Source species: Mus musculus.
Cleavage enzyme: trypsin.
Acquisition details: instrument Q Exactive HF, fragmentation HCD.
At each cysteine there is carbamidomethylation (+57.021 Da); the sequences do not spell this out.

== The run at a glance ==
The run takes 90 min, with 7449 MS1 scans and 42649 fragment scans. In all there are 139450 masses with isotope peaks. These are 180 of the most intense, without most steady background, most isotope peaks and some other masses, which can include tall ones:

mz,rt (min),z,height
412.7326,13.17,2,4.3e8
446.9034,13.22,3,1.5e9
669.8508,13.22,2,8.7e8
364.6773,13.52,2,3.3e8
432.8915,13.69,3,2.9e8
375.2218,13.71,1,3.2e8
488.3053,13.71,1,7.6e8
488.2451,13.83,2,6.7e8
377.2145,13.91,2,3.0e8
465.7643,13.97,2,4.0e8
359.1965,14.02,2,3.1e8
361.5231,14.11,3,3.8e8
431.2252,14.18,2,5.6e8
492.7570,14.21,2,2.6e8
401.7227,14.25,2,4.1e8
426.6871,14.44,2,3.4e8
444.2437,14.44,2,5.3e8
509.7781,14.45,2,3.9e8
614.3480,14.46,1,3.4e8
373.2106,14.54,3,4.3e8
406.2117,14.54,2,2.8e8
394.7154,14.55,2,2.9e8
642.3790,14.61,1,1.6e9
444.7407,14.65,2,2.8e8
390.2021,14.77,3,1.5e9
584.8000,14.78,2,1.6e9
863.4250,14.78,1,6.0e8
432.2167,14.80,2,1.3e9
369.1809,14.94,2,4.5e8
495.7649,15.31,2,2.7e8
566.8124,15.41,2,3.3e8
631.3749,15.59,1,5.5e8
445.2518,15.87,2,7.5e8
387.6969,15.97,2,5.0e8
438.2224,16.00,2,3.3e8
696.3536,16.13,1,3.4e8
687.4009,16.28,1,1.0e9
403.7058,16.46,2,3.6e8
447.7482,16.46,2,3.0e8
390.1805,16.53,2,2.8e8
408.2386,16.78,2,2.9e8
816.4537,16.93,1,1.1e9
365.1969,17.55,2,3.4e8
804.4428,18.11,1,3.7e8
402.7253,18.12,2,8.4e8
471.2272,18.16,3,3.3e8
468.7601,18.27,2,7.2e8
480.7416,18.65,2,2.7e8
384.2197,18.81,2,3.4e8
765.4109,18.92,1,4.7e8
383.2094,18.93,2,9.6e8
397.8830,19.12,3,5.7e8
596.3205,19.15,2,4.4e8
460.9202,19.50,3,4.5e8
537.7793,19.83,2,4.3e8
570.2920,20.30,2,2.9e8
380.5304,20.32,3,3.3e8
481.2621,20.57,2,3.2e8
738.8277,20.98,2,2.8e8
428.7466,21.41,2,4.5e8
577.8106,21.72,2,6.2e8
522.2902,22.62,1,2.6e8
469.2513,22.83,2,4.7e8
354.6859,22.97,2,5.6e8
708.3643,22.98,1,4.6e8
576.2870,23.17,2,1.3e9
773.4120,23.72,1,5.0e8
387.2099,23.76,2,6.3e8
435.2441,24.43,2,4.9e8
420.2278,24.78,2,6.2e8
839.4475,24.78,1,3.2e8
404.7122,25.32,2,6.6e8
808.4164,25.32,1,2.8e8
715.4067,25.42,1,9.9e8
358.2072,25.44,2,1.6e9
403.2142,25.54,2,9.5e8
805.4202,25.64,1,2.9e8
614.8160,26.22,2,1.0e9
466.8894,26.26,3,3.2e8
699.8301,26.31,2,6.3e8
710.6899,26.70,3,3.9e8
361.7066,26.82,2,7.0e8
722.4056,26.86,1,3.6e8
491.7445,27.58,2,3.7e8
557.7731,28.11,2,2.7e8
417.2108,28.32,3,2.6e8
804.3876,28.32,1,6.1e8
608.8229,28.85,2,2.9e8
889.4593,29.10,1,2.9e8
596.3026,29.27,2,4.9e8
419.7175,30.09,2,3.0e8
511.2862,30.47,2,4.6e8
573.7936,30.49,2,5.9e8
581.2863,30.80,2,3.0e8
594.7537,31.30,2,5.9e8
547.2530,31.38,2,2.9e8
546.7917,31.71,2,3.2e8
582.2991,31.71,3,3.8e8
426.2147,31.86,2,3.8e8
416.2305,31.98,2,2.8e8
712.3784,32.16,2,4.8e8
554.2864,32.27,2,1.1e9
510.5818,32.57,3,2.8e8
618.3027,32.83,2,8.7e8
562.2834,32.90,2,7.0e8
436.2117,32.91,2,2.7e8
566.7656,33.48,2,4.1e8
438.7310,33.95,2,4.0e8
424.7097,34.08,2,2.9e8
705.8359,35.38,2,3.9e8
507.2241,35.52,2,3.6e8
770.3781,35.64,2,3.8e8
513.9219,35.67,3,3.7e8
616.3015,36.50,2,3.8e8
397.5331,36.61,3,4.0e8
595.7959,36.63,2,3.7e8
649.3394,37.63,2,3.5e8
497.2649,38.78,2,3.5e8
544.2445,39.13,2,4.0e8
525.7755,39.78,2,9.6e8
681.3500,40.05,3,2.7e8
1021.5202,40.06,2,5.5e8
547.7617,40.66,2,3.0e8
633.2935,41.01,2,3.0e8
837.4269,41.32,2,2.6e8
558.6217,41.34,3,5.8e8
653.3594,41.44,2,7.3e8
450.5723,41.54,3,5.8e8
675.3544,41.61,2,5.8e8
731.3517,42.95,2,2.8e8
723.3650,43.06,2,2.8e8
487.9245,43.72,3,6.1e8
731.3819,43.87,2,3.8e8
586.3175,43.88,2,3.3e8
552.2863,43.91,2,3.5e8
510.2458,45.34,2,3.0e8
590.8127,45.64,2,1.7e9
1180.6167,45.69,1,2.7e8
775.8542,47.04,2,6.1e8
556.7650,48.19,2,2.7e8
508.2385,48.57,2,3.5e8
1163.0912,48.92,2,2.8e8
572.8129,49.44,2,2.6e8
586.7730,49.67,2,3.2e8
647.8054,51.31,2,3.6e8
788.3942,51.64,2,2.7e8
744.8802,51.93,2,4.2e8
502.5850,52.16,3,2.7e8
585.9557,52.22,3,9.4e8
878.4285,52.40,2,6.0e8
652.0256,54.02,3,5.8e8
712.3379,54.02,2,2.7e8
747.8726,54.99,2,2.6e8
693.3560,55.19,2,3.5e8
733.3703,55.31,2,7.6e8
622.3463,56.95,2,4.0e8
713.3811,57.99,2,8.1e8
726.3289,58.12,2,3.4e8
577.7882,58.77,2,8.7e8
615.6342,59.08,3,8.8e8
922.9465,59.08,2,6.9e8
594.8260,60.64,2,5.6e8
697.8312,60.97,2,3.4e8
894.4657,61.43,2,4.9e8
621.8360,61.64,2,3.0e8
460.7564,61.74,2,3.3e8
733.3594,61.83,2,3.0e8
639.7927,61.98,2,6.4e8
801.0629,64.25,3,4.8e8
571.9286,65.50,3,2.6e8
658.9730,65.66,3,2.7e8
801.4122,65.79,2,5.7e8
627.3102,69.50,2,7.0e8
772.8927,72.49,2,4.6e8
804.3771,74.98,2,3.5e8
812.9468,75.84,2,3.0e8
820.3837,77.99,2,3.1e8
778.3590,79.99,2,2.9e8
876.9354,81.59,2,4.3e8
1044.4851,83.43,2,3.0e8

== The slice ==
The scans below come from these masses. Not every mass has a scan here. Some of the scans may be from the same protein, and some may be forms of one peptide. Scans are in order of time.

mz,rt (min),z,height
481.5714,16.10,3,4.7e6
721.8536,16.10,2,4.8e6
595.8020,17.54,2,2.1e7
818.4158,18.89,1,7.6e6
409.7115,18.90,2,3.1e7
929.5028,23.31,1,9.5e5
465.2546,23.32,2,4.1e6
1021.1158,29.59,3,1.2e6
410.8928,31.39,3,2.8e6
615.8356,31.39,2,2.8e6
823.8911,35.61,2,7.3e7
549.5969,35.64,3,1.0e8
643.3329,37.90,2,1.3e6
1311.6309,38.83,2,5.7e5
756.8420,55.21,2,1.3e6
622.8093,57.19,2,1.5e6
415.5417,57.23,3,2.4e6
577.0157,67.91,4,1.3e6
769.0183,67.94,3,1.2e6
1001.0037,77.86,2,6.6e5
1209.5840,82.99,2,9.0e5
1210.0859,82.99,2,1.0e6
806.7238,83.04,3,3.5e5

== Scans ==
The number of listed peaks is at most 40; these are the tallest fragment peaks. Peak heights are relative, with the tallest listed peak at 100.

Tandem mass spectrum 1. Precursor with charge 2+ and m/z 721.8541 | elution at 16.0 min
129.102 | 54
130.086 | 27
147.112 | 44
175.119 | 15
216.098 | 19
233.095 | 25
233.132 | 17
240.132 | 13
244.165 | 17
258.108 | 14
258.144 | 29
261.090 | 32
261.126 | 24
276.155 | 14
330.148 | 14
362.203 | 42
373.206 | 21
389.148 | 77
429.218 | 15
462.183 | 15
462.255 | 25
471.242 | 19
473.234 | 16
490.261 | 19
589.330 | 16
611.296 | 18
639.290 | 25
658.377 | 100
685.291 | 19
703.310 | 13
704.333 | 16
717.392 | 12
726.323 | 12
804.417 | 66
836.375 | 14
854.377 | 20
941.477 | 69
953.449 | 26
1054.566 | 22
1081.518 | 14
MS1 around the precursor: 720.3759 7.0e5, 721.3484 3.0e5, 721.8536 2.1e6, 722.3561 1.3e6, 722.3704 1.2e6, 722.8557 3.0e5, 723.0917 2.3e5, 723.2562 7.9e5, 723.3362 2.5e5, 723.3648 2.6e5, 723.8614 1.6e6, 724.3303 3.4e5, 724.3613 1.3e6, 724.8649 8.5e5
Ion assignments: 129.102 is y1-H2O, 130.086 is y1-NH3, 147.112 is y1, 216.098 is internal-SQ, 233.095 is a2, 258.108 is internal-EQ, 258.144 is y2-NH3, 261.090 is b2, 362.203 is y3, 389.148 is b3, 471.242 is y8++, 473.234 is y4-NH3, 490.261 is y4, 589.330 is y5, 611.296 is a5, 639.290 is b5, 717.392 is y6, 726.323 is b6, 804.417 is y7, 836.375 is b7-H2O, 854.377 is b7, 941.477 is y8, 953.449 is b8, 1054.566 is y9
What it could be:
1) MEQLHSQVQSQK (99%)
Source protein: Centrosomal protein of 85 kDa (Cep85, Q8BMK0)

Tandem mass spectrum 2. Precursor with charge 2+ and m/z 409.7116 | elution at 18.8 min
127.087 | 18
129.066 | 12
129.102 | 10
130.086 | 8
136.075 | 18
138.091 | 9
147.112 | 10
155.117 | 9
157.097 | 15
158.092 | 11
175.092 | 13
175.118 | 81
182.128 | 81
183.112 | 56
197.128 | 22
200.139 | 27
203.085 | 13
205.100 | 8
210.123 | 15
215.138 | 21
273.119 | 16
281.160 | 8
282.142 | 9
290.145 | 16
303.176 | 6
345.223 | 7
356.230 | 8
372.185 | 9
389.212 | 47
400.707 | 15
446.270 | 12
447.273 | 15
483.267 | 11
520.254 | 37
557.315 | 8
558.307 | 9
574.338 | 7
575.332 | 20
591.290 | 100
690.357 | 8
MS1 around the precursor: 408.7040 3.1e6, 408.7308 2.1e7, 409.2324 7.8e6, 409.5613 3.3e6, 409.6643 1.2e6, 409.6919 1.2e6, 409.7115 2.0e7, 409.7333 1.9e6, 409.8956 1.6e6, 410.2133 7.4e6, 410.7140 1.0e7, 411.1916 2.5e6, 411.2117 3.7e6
Ion assignments: 158.092 is y1-NH3, 175.118 is y1, 200.139 is a2, 203.085 is internal-AM, 210.123 is b2-H2O, 273.119 is y2-NH3, 281.160 is b3-H2O, 282.142 is b3-NH3, 290.145 is y2, 372.185 is y3-NH3, 389.212 is y3, 400.707 is p-H2O++, 520.254 is y4, 591.290 is y5, 690.357 is y6
What it could be:
1) QVAMVDR (99%)
Source protein: Meiosis-expressed gene 1 protein (Meig1, Q61845)

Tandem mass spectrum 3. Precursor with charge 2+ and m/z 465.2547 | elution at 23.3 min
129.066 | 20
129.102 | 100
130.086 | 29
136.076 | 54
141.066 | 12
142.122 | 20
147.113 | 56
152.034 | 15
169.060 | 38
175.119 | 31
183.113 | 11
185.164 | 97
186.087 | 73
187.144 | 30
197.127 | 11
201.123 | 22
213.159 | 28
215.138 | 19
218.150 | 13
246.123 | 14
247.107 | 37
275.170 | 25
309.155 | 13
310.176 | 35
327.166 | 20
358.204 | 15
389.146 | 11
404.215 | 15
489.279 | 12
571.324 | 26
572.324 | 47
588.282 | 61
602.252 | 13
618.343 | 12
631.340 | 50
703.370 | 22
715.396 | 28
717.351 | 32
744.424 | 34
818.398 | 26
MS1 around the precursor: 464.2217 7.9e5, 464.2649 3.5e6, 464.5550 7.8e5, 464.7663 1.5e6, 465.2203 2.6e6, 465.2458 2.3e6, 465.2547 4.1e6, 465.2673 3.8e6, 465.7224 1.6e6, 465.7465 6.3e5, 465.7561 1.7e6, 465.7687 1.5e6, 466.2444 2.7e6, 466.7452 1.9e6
Ion assignments: 129.102 is y1-H2O, 130.086 is y1-NH3, 147.113 is y1, 169.060 is b2-NH3, 186.087 is b2, 201.123 is y2-NH3, 218.150 is y2, 275.170 is y3, 404.215 is y4, 631.340 is y7, 744.424 is y8
What it could be:
1) GQLGGIEGAK (99%)
Source protein: E3 ubiquitin-protein ligase HERC2 (Herc2, Q4U2R1)

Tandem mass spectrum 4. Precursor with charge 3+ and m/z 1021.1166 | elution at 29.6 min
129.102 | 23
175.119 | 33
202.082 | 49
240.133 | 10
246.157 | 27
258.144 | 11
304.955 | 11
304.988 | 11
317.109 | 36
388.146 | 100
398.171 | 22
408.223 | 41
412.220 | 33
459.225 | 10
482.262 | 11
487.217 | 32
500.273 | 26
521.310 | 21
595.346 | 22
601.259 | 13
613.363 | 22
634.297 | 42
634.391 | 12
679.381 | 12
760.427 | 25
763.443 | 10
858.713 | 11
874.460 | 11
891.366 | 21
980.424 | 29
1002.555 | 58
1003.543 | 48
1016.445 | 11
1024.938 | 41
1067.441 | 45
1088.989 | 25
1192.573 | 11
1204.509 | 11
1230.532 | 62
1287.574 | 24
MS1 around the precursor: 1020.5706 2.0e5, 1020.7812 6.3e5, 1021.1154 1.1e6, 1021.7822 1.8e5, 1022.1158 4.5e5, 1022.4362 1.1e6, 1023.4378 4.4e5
Ion assignments: 175.119 is y1, 202.082 is b2, 240.133 is internal-VGT-H2O, 246.157 is y2, 258.144 is internal-VGT, 317.109 is b3, 388.146 is b4, 412.220 is internal-PADK, 487.217 is b5, 601.259 is b6, 634.297 is y5, 891.366 is y18++, 980.424 is y9, 1016.445 is y21-NH3++, 1024.938 is y21++, 1067.441 is y10, 1088.989 is y22++, 1204.509 is y11, 1230.532 is y25++, 1287.574 is y26++
What it could be:
1) NSDAVNPADKPAVGTSGMGSHSSGSDMQEAR as its M+1 isotope (90%)
Source protein: X-linked lymphocyte-regulated protein 5C (Xlr5c, Q9JJR2)

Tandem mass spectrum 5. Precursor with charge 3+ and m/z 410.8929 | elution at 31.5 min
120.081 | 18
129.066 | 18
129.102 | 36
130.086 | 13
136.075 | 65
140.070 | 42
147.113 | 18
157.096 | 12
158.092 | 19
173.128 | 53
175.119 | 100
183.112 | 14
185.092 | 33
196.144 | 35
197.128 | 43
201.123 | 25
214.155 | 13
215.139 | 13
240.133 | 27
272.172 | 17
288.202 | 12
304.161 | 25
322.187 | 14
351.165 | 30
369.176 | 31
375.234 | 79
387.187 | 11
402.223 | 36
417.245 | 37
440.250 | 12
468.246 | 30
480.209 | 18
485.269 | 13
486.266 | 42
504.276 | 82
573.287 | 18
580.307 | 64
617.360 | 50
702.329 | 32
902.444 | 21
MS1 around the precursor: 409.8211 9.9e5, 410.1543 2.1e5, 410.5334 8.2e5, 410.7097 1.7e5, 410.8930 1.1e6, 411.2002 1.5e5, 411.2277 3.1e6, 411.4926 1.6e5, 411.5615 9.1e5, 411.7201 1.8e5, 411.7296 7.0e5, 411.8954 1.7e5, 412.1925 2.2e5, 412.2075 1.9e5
Ion assignments: 158.092 is y1-NH3, 173.128 is internal-SL-CO, 175.119 is y1, 183.112 is internal-SL-H2O, 185.092 is b3-H2O++, 201.123 is internal-SL, 240.133 is b2-H2O, 288.202 is y2, 369.176 is b3-H2O, 375.234 is y3, 387.187 is b3, 468.246 is b4-H2O, 485.269 is internal-KEVQ, 486.266 is y4-H2O, 504.276 is y4, 617.360 is y5
What it could be:
1) EKEVQLESLR (99%)
Source protein: Centrosomal protein of 85 kDa (Cep85, Q8BMK0)

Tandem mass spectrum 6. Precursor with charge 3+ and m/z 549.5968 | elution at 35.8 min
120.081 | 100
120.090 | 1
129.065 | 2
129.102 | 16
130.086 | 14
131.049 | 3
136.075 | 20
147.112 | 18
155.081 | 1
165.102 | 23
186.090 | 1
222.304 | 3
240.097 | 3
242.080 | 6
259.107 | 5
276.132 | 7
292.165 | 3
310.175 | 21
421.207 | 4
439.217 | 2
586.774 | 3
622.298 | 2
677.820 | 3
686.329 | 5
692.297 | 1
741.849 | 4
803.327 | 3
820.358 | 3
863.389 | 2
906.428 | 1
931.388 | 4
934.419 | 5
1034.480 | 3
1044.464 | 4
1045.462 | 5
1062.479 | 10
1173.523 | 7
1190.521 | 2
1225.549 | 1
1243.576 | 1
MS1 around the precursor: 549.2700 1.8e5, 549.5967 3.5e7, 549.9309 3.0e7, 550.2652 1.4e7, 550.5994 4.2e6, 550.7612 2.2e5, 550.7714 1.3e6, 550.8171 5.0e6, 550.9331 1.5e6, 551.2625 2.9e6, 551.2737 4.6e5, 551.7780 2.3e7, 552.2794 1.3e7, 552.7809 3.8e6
Ion assignments: 120.081 is Imm-F, 129.065 is internal-AG, 129.102 is y1-H2O, 130.086 is y1-NH3, 136.075 is Imm-Y, 147.112 is y1, 259.107 is b2-NH3, 276.132 is b2, 292.165 is y2-H2O, 310.175 is y2, 421.207 is y3-H2O, 439.217 is y3, 586.774 is y9++, 622.298 is y10++, 677.820 is y11-NH3++, 686.329 is y11++, 1243.576 is y10
What it could be:
1) FQQAGYRDEIEYK (99%)
Source protein: Meiosis-expressed gene 1 protein (Meig1, Q61845)

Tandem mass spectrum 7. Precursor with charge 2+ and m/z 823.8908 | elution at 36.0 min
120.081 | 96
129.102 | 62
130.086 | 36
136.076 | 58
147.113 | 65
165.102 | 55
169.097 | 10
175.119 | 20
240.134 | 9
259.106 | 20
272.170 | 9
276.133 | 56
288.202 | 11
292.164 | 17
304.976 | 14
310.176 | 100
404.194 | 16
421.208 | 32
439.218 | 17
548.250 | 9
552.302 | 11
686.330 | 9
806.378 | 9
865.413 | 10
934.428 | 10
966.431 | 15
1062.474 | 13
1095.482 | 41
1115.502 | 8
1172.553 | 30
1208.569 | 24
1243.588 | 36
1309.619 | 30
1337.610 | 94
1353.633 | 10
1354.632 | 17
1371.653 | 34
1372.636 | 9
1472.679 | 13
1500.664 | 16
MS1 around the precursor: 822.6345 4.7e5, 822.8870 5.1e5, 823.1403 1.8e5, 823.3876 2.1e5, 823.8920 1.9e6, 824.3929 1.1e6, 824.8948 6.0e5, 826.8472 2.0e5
The same neutral mass as scan 6, in a different charge state and at about the same time. Shared peaks include scan 6's b2, y1, y2, y3, y10 and y11++.
Ion assignments: 120.081 is Imm-F, 129.102 is y1-H2O, 130.086 is y1-NH3, 136.076 is Imm-Y, 147.113 is y1, 259.106 is b2-NH3, 276.133 is b2, 292.164 is y2-H2O, 310.176 is y2, 404.194 is b3, 421.208 is y3-H2O, 439.218 is y3, 548.250 is b9++, 552.302 is y4, 686.330 is y11++, 1095.482 is b9, 1172.553 is y9, 1208.569 is b10, 1243.588 is y10, 1309.619 is a11, 1337.610 is b11, 1353.633 is y11-H2O, 1354.632 is y11-NH3, 1371.653 is y11, 1472.679 is a12, 1500.664 is b12
What it could be:
1) FQQAGYRDEIEYK (99%)
Source protein: Meiosis-expressed gene 1 protein (Meig1, Q61845)

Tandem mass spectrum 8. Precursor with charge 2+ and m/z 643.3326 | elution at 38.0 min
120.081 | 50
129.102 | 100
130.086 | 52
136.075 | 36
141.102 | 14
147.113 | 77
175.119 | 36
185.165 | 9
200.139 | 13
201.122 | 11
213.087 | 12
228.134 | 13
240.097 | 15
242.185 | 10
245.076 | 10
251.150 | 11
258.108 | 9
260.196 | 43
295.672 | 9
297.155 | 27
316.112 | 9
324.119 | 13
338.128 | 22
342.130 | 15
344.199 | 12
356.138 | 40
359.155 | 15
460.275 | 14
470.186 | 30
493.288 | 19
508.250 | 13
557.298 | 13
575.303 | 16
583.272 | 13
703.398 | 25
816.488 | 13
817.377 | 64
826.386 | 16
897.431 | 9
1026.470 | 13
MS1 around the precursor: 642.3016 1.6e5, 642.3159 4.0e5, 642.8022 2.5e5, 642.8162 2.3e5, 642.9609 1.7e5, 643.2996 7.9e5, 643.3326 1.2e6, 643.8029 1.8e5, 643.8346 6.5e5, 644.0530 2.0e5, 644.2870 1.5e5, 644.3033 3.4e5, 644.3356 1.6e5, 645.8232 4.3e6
Ion assignments: 129.102 is y1-H2O, 130.086 is y1-NH3, 147.113 is y1, 213.087 is b2, 242.185 is y2-H2O, 260.196 is y2, 316.112 is internal-DAE, 324.119 is b3-H2O, 342.130 is b3, 359.155 is internal-TEQ, 460.275 is y4, 470.186 is b4, 557.298 is y5-H2O, 575.303 is y5, 583.272 is b5, 703.398 is y6, 816.488 is y7, 826.386 is b7, 897.431 is b8, 1026.470 is b9
What it could be:
1) (pyro)-QTEQLKDAELK (99%)
Source protein: Centrosomal protein of 85 kDa (Cep85, Q8BMK0)

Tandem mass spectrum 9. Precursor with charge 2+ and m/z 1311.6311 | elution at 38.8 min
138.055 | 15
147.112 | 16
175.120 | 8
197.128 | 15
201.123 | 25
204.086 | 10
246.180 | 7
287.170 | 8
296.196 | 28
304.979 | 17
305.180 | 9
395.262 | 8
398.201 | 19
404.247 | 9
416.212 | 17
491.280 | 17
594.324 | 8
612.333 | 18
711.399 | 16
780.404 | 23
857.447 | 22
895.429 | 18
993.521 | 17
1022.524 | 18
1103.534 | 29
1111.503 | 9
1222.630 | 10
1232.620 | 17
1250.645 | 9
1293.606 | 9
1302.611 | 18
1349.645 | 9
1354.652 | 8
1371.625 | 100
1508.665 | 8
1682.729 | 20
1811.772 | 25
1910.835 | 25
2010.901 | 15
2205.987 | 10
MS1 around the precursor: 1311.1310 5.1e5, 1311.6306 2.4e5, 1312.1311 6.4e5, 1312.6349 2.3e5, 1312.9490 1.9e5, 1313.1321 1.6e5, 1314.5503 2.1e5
Ion assignments: 147.112 is y1, 197.128 is internal-PV, 201.123 is b2, 246.180 is y2, 296.196 is internal-PVV, 395.262 is internal-PVVV, 398.201 is b4-H2O, 404.247 is y4, 416.212 is b4, 491.280 is y5, 594.324 is b6-H2O, 612.333 is b6, 711.399 is b7, 780.404 is y8, 895.429 is y9, 1103.534 is y21++, 1111.503 is y11, 1222.630 is a12, 1232.620 is b12-H2O, 1250.645 is b12, 1302.611 is p-NH3++, 1371.625 is y13, 1508.665 is y14, 1682.729 is y16, 1811.772 is y17, 1910.835 is y18
What it could be:
1) LSSQPVVVESSHPYTDDTSTSGTVK as its M+1 isotope (99%)
Source protein: E3 ubiquitin-protein ligase HERC2 (Herc2, Q4U2R1)

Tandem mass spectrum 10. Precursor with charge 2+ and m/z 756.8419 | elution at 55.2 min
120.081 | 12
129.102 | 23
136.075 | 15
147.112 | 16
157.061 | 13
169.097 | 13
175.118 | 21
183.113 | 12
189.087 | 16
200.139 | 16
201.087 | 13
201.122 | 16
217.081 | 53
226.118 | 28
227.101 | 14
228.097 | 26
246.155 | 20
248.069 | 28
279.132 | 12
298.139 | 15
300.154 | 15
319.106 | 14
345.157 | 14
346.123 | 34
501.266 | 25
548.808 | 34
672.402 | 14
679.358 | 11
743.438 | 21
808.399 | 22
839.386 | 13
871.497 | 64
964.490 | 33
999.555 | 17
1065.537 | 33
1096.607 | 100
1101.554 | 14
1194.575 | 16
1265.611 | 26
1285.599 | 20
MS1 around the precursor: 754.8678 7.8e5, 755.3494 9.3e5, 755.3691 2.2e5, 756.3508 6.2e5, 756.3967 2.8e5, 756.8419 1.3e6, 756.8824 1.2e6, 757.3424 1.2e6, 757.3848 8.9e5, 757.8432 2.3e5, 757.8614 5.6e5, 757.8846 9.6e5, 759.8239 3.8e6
Ion assignments: 136.075 is Imm-Y, 248.069 is b2, 279.132 is y2, 319.106 is b3, 679.358 is y5, 808.399 is y6, 964.490 is y8, 1065.537 is y9, 1194.575 is y10, 1265.611 is y11
What it could be:
1) SCAETGVELMRPY (99%)
Source protein: Ubiquitin-like domain-containing CTD phosphatase 1 (Ublcp1, Q8BGR9)

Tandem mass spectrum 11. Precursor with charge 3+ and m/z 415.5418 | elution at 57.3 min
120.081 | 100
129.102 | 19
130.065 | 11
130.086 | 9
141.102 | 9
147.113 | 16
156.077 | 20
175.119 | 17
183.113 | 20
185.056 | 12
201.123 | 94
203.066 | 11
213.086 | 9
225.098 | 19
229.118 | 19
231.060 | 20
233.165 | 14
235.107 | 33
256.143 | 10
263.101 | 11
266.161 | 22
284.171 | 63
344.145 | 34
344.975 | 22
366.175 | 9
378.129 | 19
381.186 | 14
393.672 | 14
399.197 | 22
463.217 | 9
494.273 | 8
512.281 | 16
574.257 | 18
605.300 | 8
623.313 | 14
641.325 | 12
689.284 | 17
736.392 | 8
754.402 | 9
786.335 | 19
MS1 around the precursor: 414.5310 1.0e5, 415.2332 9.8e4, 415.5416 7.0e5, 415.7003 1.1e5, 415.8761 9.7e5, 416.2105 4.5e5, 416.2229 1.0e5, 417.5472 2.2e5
Ion assignments: 120.081 is Imm-F, 129.102 is y1-H2O, 130.086 is y1-NH3, 147.113 is y1, 201.123 is a2, 203.066 is internal-DD-CO, 229.118 is b2, 231.060 is internal-DD, 235.107 is internal-DF-CO, 263.101 is internal-DF, 266.161 is y2-H2O, 284.171 is y2, 344.145 is b3, 366.175 is internal-LN(deam)H, 378.129 is internal-DDF, 381.186 is y3-H2O, 399.197 is y3, 494.273 is y4-H2O, 512.281 is y4, 623.313 is y5-H2O, 641.325 is y5, 736.392 is y6-H2O, 754.402 is y6
What it could be:
1) LDDFLELN(deam)HK (99%)
Source protein: Ubiquitin-like domain-containing CTD phosphatase 1 (Ublcp1, Q8BGR9)

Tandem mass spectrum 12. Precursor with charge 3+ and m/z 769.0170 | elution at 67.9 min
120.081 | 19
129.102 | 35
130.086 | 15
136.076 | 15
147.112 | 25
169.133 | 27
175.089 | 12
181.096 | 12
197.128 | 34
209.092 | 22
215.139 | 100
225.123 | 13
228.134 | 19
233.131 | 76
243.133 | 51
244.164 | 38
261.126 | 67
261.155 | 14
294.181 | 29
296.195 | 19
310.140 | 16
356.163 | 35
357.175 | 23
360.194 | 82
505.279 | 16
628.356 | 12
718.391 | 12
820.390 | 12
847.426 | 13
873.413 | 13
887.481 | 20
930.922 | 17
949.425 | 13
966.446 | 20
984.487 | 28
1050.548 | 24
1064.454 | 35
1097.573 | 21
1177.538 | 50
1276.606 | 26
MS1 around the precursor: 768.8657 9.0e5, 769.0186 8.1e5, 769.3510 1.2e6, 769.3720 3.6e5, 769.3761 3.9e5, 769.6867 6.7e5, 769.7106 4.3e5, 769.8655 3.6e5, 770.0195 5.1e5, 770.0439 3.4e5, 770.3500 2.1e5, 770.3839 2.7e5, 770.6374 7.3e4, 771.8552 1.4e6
Ion assignments: 120.081 is Imm-F, 129.102 is y1-H2O, 130.086 is y1-NH3, 147.112 is y1, 215.139 is a2, 225.123 is b2-H2O, 243.133 is b2, 294.181 is y2, 356.163 is b3-H2O, 718.391 is y6, 847.426 is y7, 873.413 is y15++, 930.922 is y16++, 966.446 is y17++, 984.487 is y8, 1097.573 is y9
What it could be:
1) ELMADSESMDVLHESHSIFK (99%)
Source protein: E3 ubiquitin-protein ligase HERC2 (Herc2, Q4U2R1)

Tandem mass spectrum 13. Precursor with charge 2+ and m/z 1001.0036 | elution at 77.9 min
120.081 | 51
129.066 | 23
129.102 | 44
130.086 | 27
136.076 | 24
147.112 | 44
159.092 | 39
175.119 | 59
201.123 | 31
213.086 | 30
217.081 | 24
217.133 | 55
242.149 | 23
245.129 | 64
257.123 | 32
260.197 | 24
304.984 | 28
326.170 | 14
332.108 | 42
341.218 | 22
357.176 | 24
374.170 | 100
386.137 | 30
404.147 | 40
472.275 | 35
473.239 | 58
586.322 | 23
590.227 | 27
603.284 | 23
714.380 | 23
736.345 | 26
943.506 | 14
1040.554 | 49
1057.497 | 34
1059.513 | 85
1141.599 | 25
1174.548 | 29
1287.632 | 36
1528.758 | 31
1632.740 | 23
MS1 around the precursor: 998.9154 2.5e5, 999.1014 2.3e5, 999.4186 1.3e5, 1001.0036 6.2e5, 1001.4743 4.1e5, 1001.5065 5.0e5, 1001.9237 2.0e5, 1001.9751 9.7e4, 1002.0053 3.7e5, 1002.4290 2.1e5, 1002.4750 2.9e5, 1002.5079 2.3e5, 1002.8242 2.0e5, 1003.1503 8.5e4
Ion assignments: 120.081 is Imm-F, 129.102 is y1-H2O, 130.086 is y1-NH3, 147.112 is y1, 201.123 is internal-VT, 213.086 is internal-DP, 217.081 is internal-TD, 217.133 is a2, 242.149 is internal-LQ, 245.129 is b2, 260.197 is y2, 326.170 is internal-IDP, 341.218 is internal-VLQ, 357.176 is internal-QID, 374.170 is b3, 473.239 is b4, 586.322 is b5, 714.380 is b6, 1059.513 is y9, 1174.548 is y10, 1287.632 is y11, 1528.758 is y13
What it could be:
1) PFEVLQIDPEVTDEEIK (99%)
Source protein: DnaJ homolog subfamily C member 8 (Dnajc8, Q6NZB0)

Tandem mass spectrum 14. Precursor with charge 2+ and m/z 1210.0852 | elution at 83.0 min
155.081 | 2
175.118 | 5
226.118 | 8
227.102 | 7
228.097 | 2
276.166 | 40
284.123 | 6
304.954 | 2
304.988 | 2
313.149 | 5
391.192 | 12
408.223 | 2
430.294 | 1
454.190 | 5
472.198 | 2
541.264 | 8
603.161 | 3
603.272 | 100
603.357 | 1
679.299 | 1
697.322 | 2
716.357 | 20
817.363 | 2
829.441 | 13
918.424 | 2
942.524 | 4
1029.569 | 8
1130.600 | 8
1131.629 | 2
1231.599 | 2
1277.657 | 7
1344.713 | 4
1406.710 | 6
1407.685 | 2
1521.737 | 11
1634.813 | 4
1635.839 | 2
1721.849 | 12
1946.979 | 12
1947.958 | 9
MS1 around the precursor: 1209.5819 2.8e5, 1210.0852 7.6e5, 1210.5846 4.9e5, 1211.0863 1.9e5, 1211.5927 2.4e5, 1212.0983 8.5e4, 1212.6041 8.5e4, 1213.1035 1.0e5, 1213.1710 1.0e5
Ion assignments: 155.081 is internal-GP, 175.118 is y1, 226.118 is internal-PQ, 227.102 is internal-PE, 228.097 is b3-H2O, 276.166 is y2, 284.123 is internal-GPE, 313.149 is internal-PQS, 391.192 is y3, 454.190 is b5-H2O, 472.198 is b5, 541.264 is internal-PQSLD, 603.272 is y5, 679.299 is b7-H2O, 697.322 is b7, 716.357 is y6, 829.441 is y7, 942.524 is y8, 1029.569 is y9, 1130.600 is y10, 1277.657 is y11, 1406.710 is y12, 1521.737 is y13, 1634.813 is y14, 1721.849 is y15, 1946.979 is y17
What it could be:
1) TSGPEPQSLDEFTSLLIPDDTR as its M+1 isotope (99%)
Source protein: E3 ubiquitin-protein ligase HERC2 (Herc2, Q4U2R1)

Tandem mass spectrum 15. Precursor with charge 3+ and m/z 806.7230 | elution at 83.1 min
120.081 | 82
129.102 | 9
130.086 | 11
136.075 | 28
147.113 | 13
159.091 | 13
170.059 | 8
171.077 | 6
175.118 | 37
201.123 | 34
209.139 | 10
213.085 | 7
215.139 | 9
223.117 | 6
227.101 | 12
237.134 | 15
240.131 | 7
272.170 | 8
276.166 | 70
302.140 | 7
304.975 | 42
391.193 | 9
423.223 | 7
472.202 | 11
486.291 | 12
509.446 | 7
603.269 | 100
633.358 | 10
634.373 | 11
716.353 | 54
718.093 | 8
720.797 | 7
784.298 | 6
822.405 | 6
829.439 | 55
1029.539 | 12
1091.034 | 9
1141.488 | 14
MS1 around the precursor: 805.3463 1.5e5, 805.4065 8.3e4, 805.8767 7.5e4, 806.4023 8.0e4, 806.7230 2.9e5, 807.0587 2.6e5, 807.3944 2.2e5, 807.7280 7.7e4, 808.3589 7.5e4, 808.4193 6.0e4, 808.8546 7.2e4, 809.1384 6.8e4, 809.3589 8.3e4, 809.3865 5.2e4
Ion assignments: 120.081 is Imm-F, 171.077 is b2-H2O, 175.118 is y1, 201.123 is internal-SL, 213.085 is internal-PD, 227.101 is internal-PE, 276.166 is y2, 302.140 is y5++, 391.193 is y3, 472.202 is b5, 603.269 is y5, 716.353 is y6, 829.439 is y7, 1141.488 is b11
What it could be:
1) TSGPEPQSLDEFTSLLIPDDTR (90%)
Source protein: E3 ubiquitin-protein ligase HERC2 (Herc2, Q4U2R1)

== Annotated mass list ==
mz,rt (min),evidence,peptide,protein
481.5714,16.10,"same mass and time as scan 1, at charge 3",MEQLHSQVQSQK,Cep85
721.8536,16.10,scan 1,MEQLHSQVQSQK,Cep85
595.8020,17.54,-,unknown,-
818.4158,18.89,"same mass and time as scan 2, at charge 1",QVAMVDR,Meig1
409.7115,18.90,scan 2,QVAMVDR,Meig1
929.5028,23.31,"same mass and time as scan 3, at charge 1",GQLGGIEGAK,Herc2
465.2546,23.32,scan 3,GQLGGIEGAK,Herc2
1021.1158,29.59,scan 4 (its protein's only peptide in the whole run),NSDAVNPADKPAVGTSGMGSHSSGSDMQEAR as its M+1 isotope,Xlr5c (rests on one peptide)
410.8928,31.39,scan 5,EKEVQLESLR,Cep85
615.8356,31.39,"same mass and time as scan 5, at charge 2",EKEVQLESLR,Cep85
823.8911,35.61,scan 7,FQQAGYRDEIEYK,Meig1
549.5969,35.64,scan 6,FQQAGYRDEIEYK,Meig1
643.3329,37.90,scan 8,(pyro)-QTEQLKDAELK,Cep85
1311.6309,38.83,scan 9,LSSQPVVVESSHPYTDDTSTSGTVK as its M+1 isotope,Herc2
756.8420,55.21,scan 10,SCAETGVELMRPY,Ublcp1
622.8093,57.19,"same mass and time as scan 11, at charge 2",LDDFLELN(deam)HK,Ublcp1
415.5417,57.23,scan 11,LDDFLELN(deam)HK,Ublcp1
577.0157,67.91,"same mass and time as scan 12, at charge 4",ELMADSESMDVLHESHSIFK,Herc2
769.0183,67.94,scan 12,ELMADSESMDVLHESHSIFK,Herc2
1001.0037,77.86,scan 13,PFEVLQIDPEVTDEEIK,Dnajc8
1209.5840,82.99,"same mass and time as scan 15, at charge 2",TSGPEPQSLDEFTSLLIPDDTR,Herc2
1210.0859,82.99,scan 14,TSGPEPQSLDEFTSLLIPDDTR as its M+1 isotope,Herc2
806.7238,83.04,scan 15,TSGPEPQSLDEFTSLLIPDDTR,Herc2

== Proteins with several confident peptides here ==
- Scans 1, 5 and 8: 3 peptides of Centrosomal protein of 85 kDa (Cep85, Q8BMK0). These scans cover residues 494-504, 528-537 and 589-600 of its 761 residues.
- Scans 2, 6 and 7: 2 peptides of Meiosis-expressed gene 1 protein (Meig1, Q61845). These scans cover residues 27-39 and 43-49 of its 88 residues.
- Scans 3, 9, 12, 14 and 15: 4 peptides of E3 ubiquitin-protein ligase HERC2 (Herc2, Q4U2R1). These scans cover residues 3528-3549, 3609-3633, 3909-3928 and 3965-3974 of its 4836 residues.
- Scans 10 and 11: 2 peptides of Ubiquitin-like domain-containing CTD phosphatase 1 (Ublcp1, Q8BGR9). These scans cover residues 153-165 and 297-306 of its 318 residues.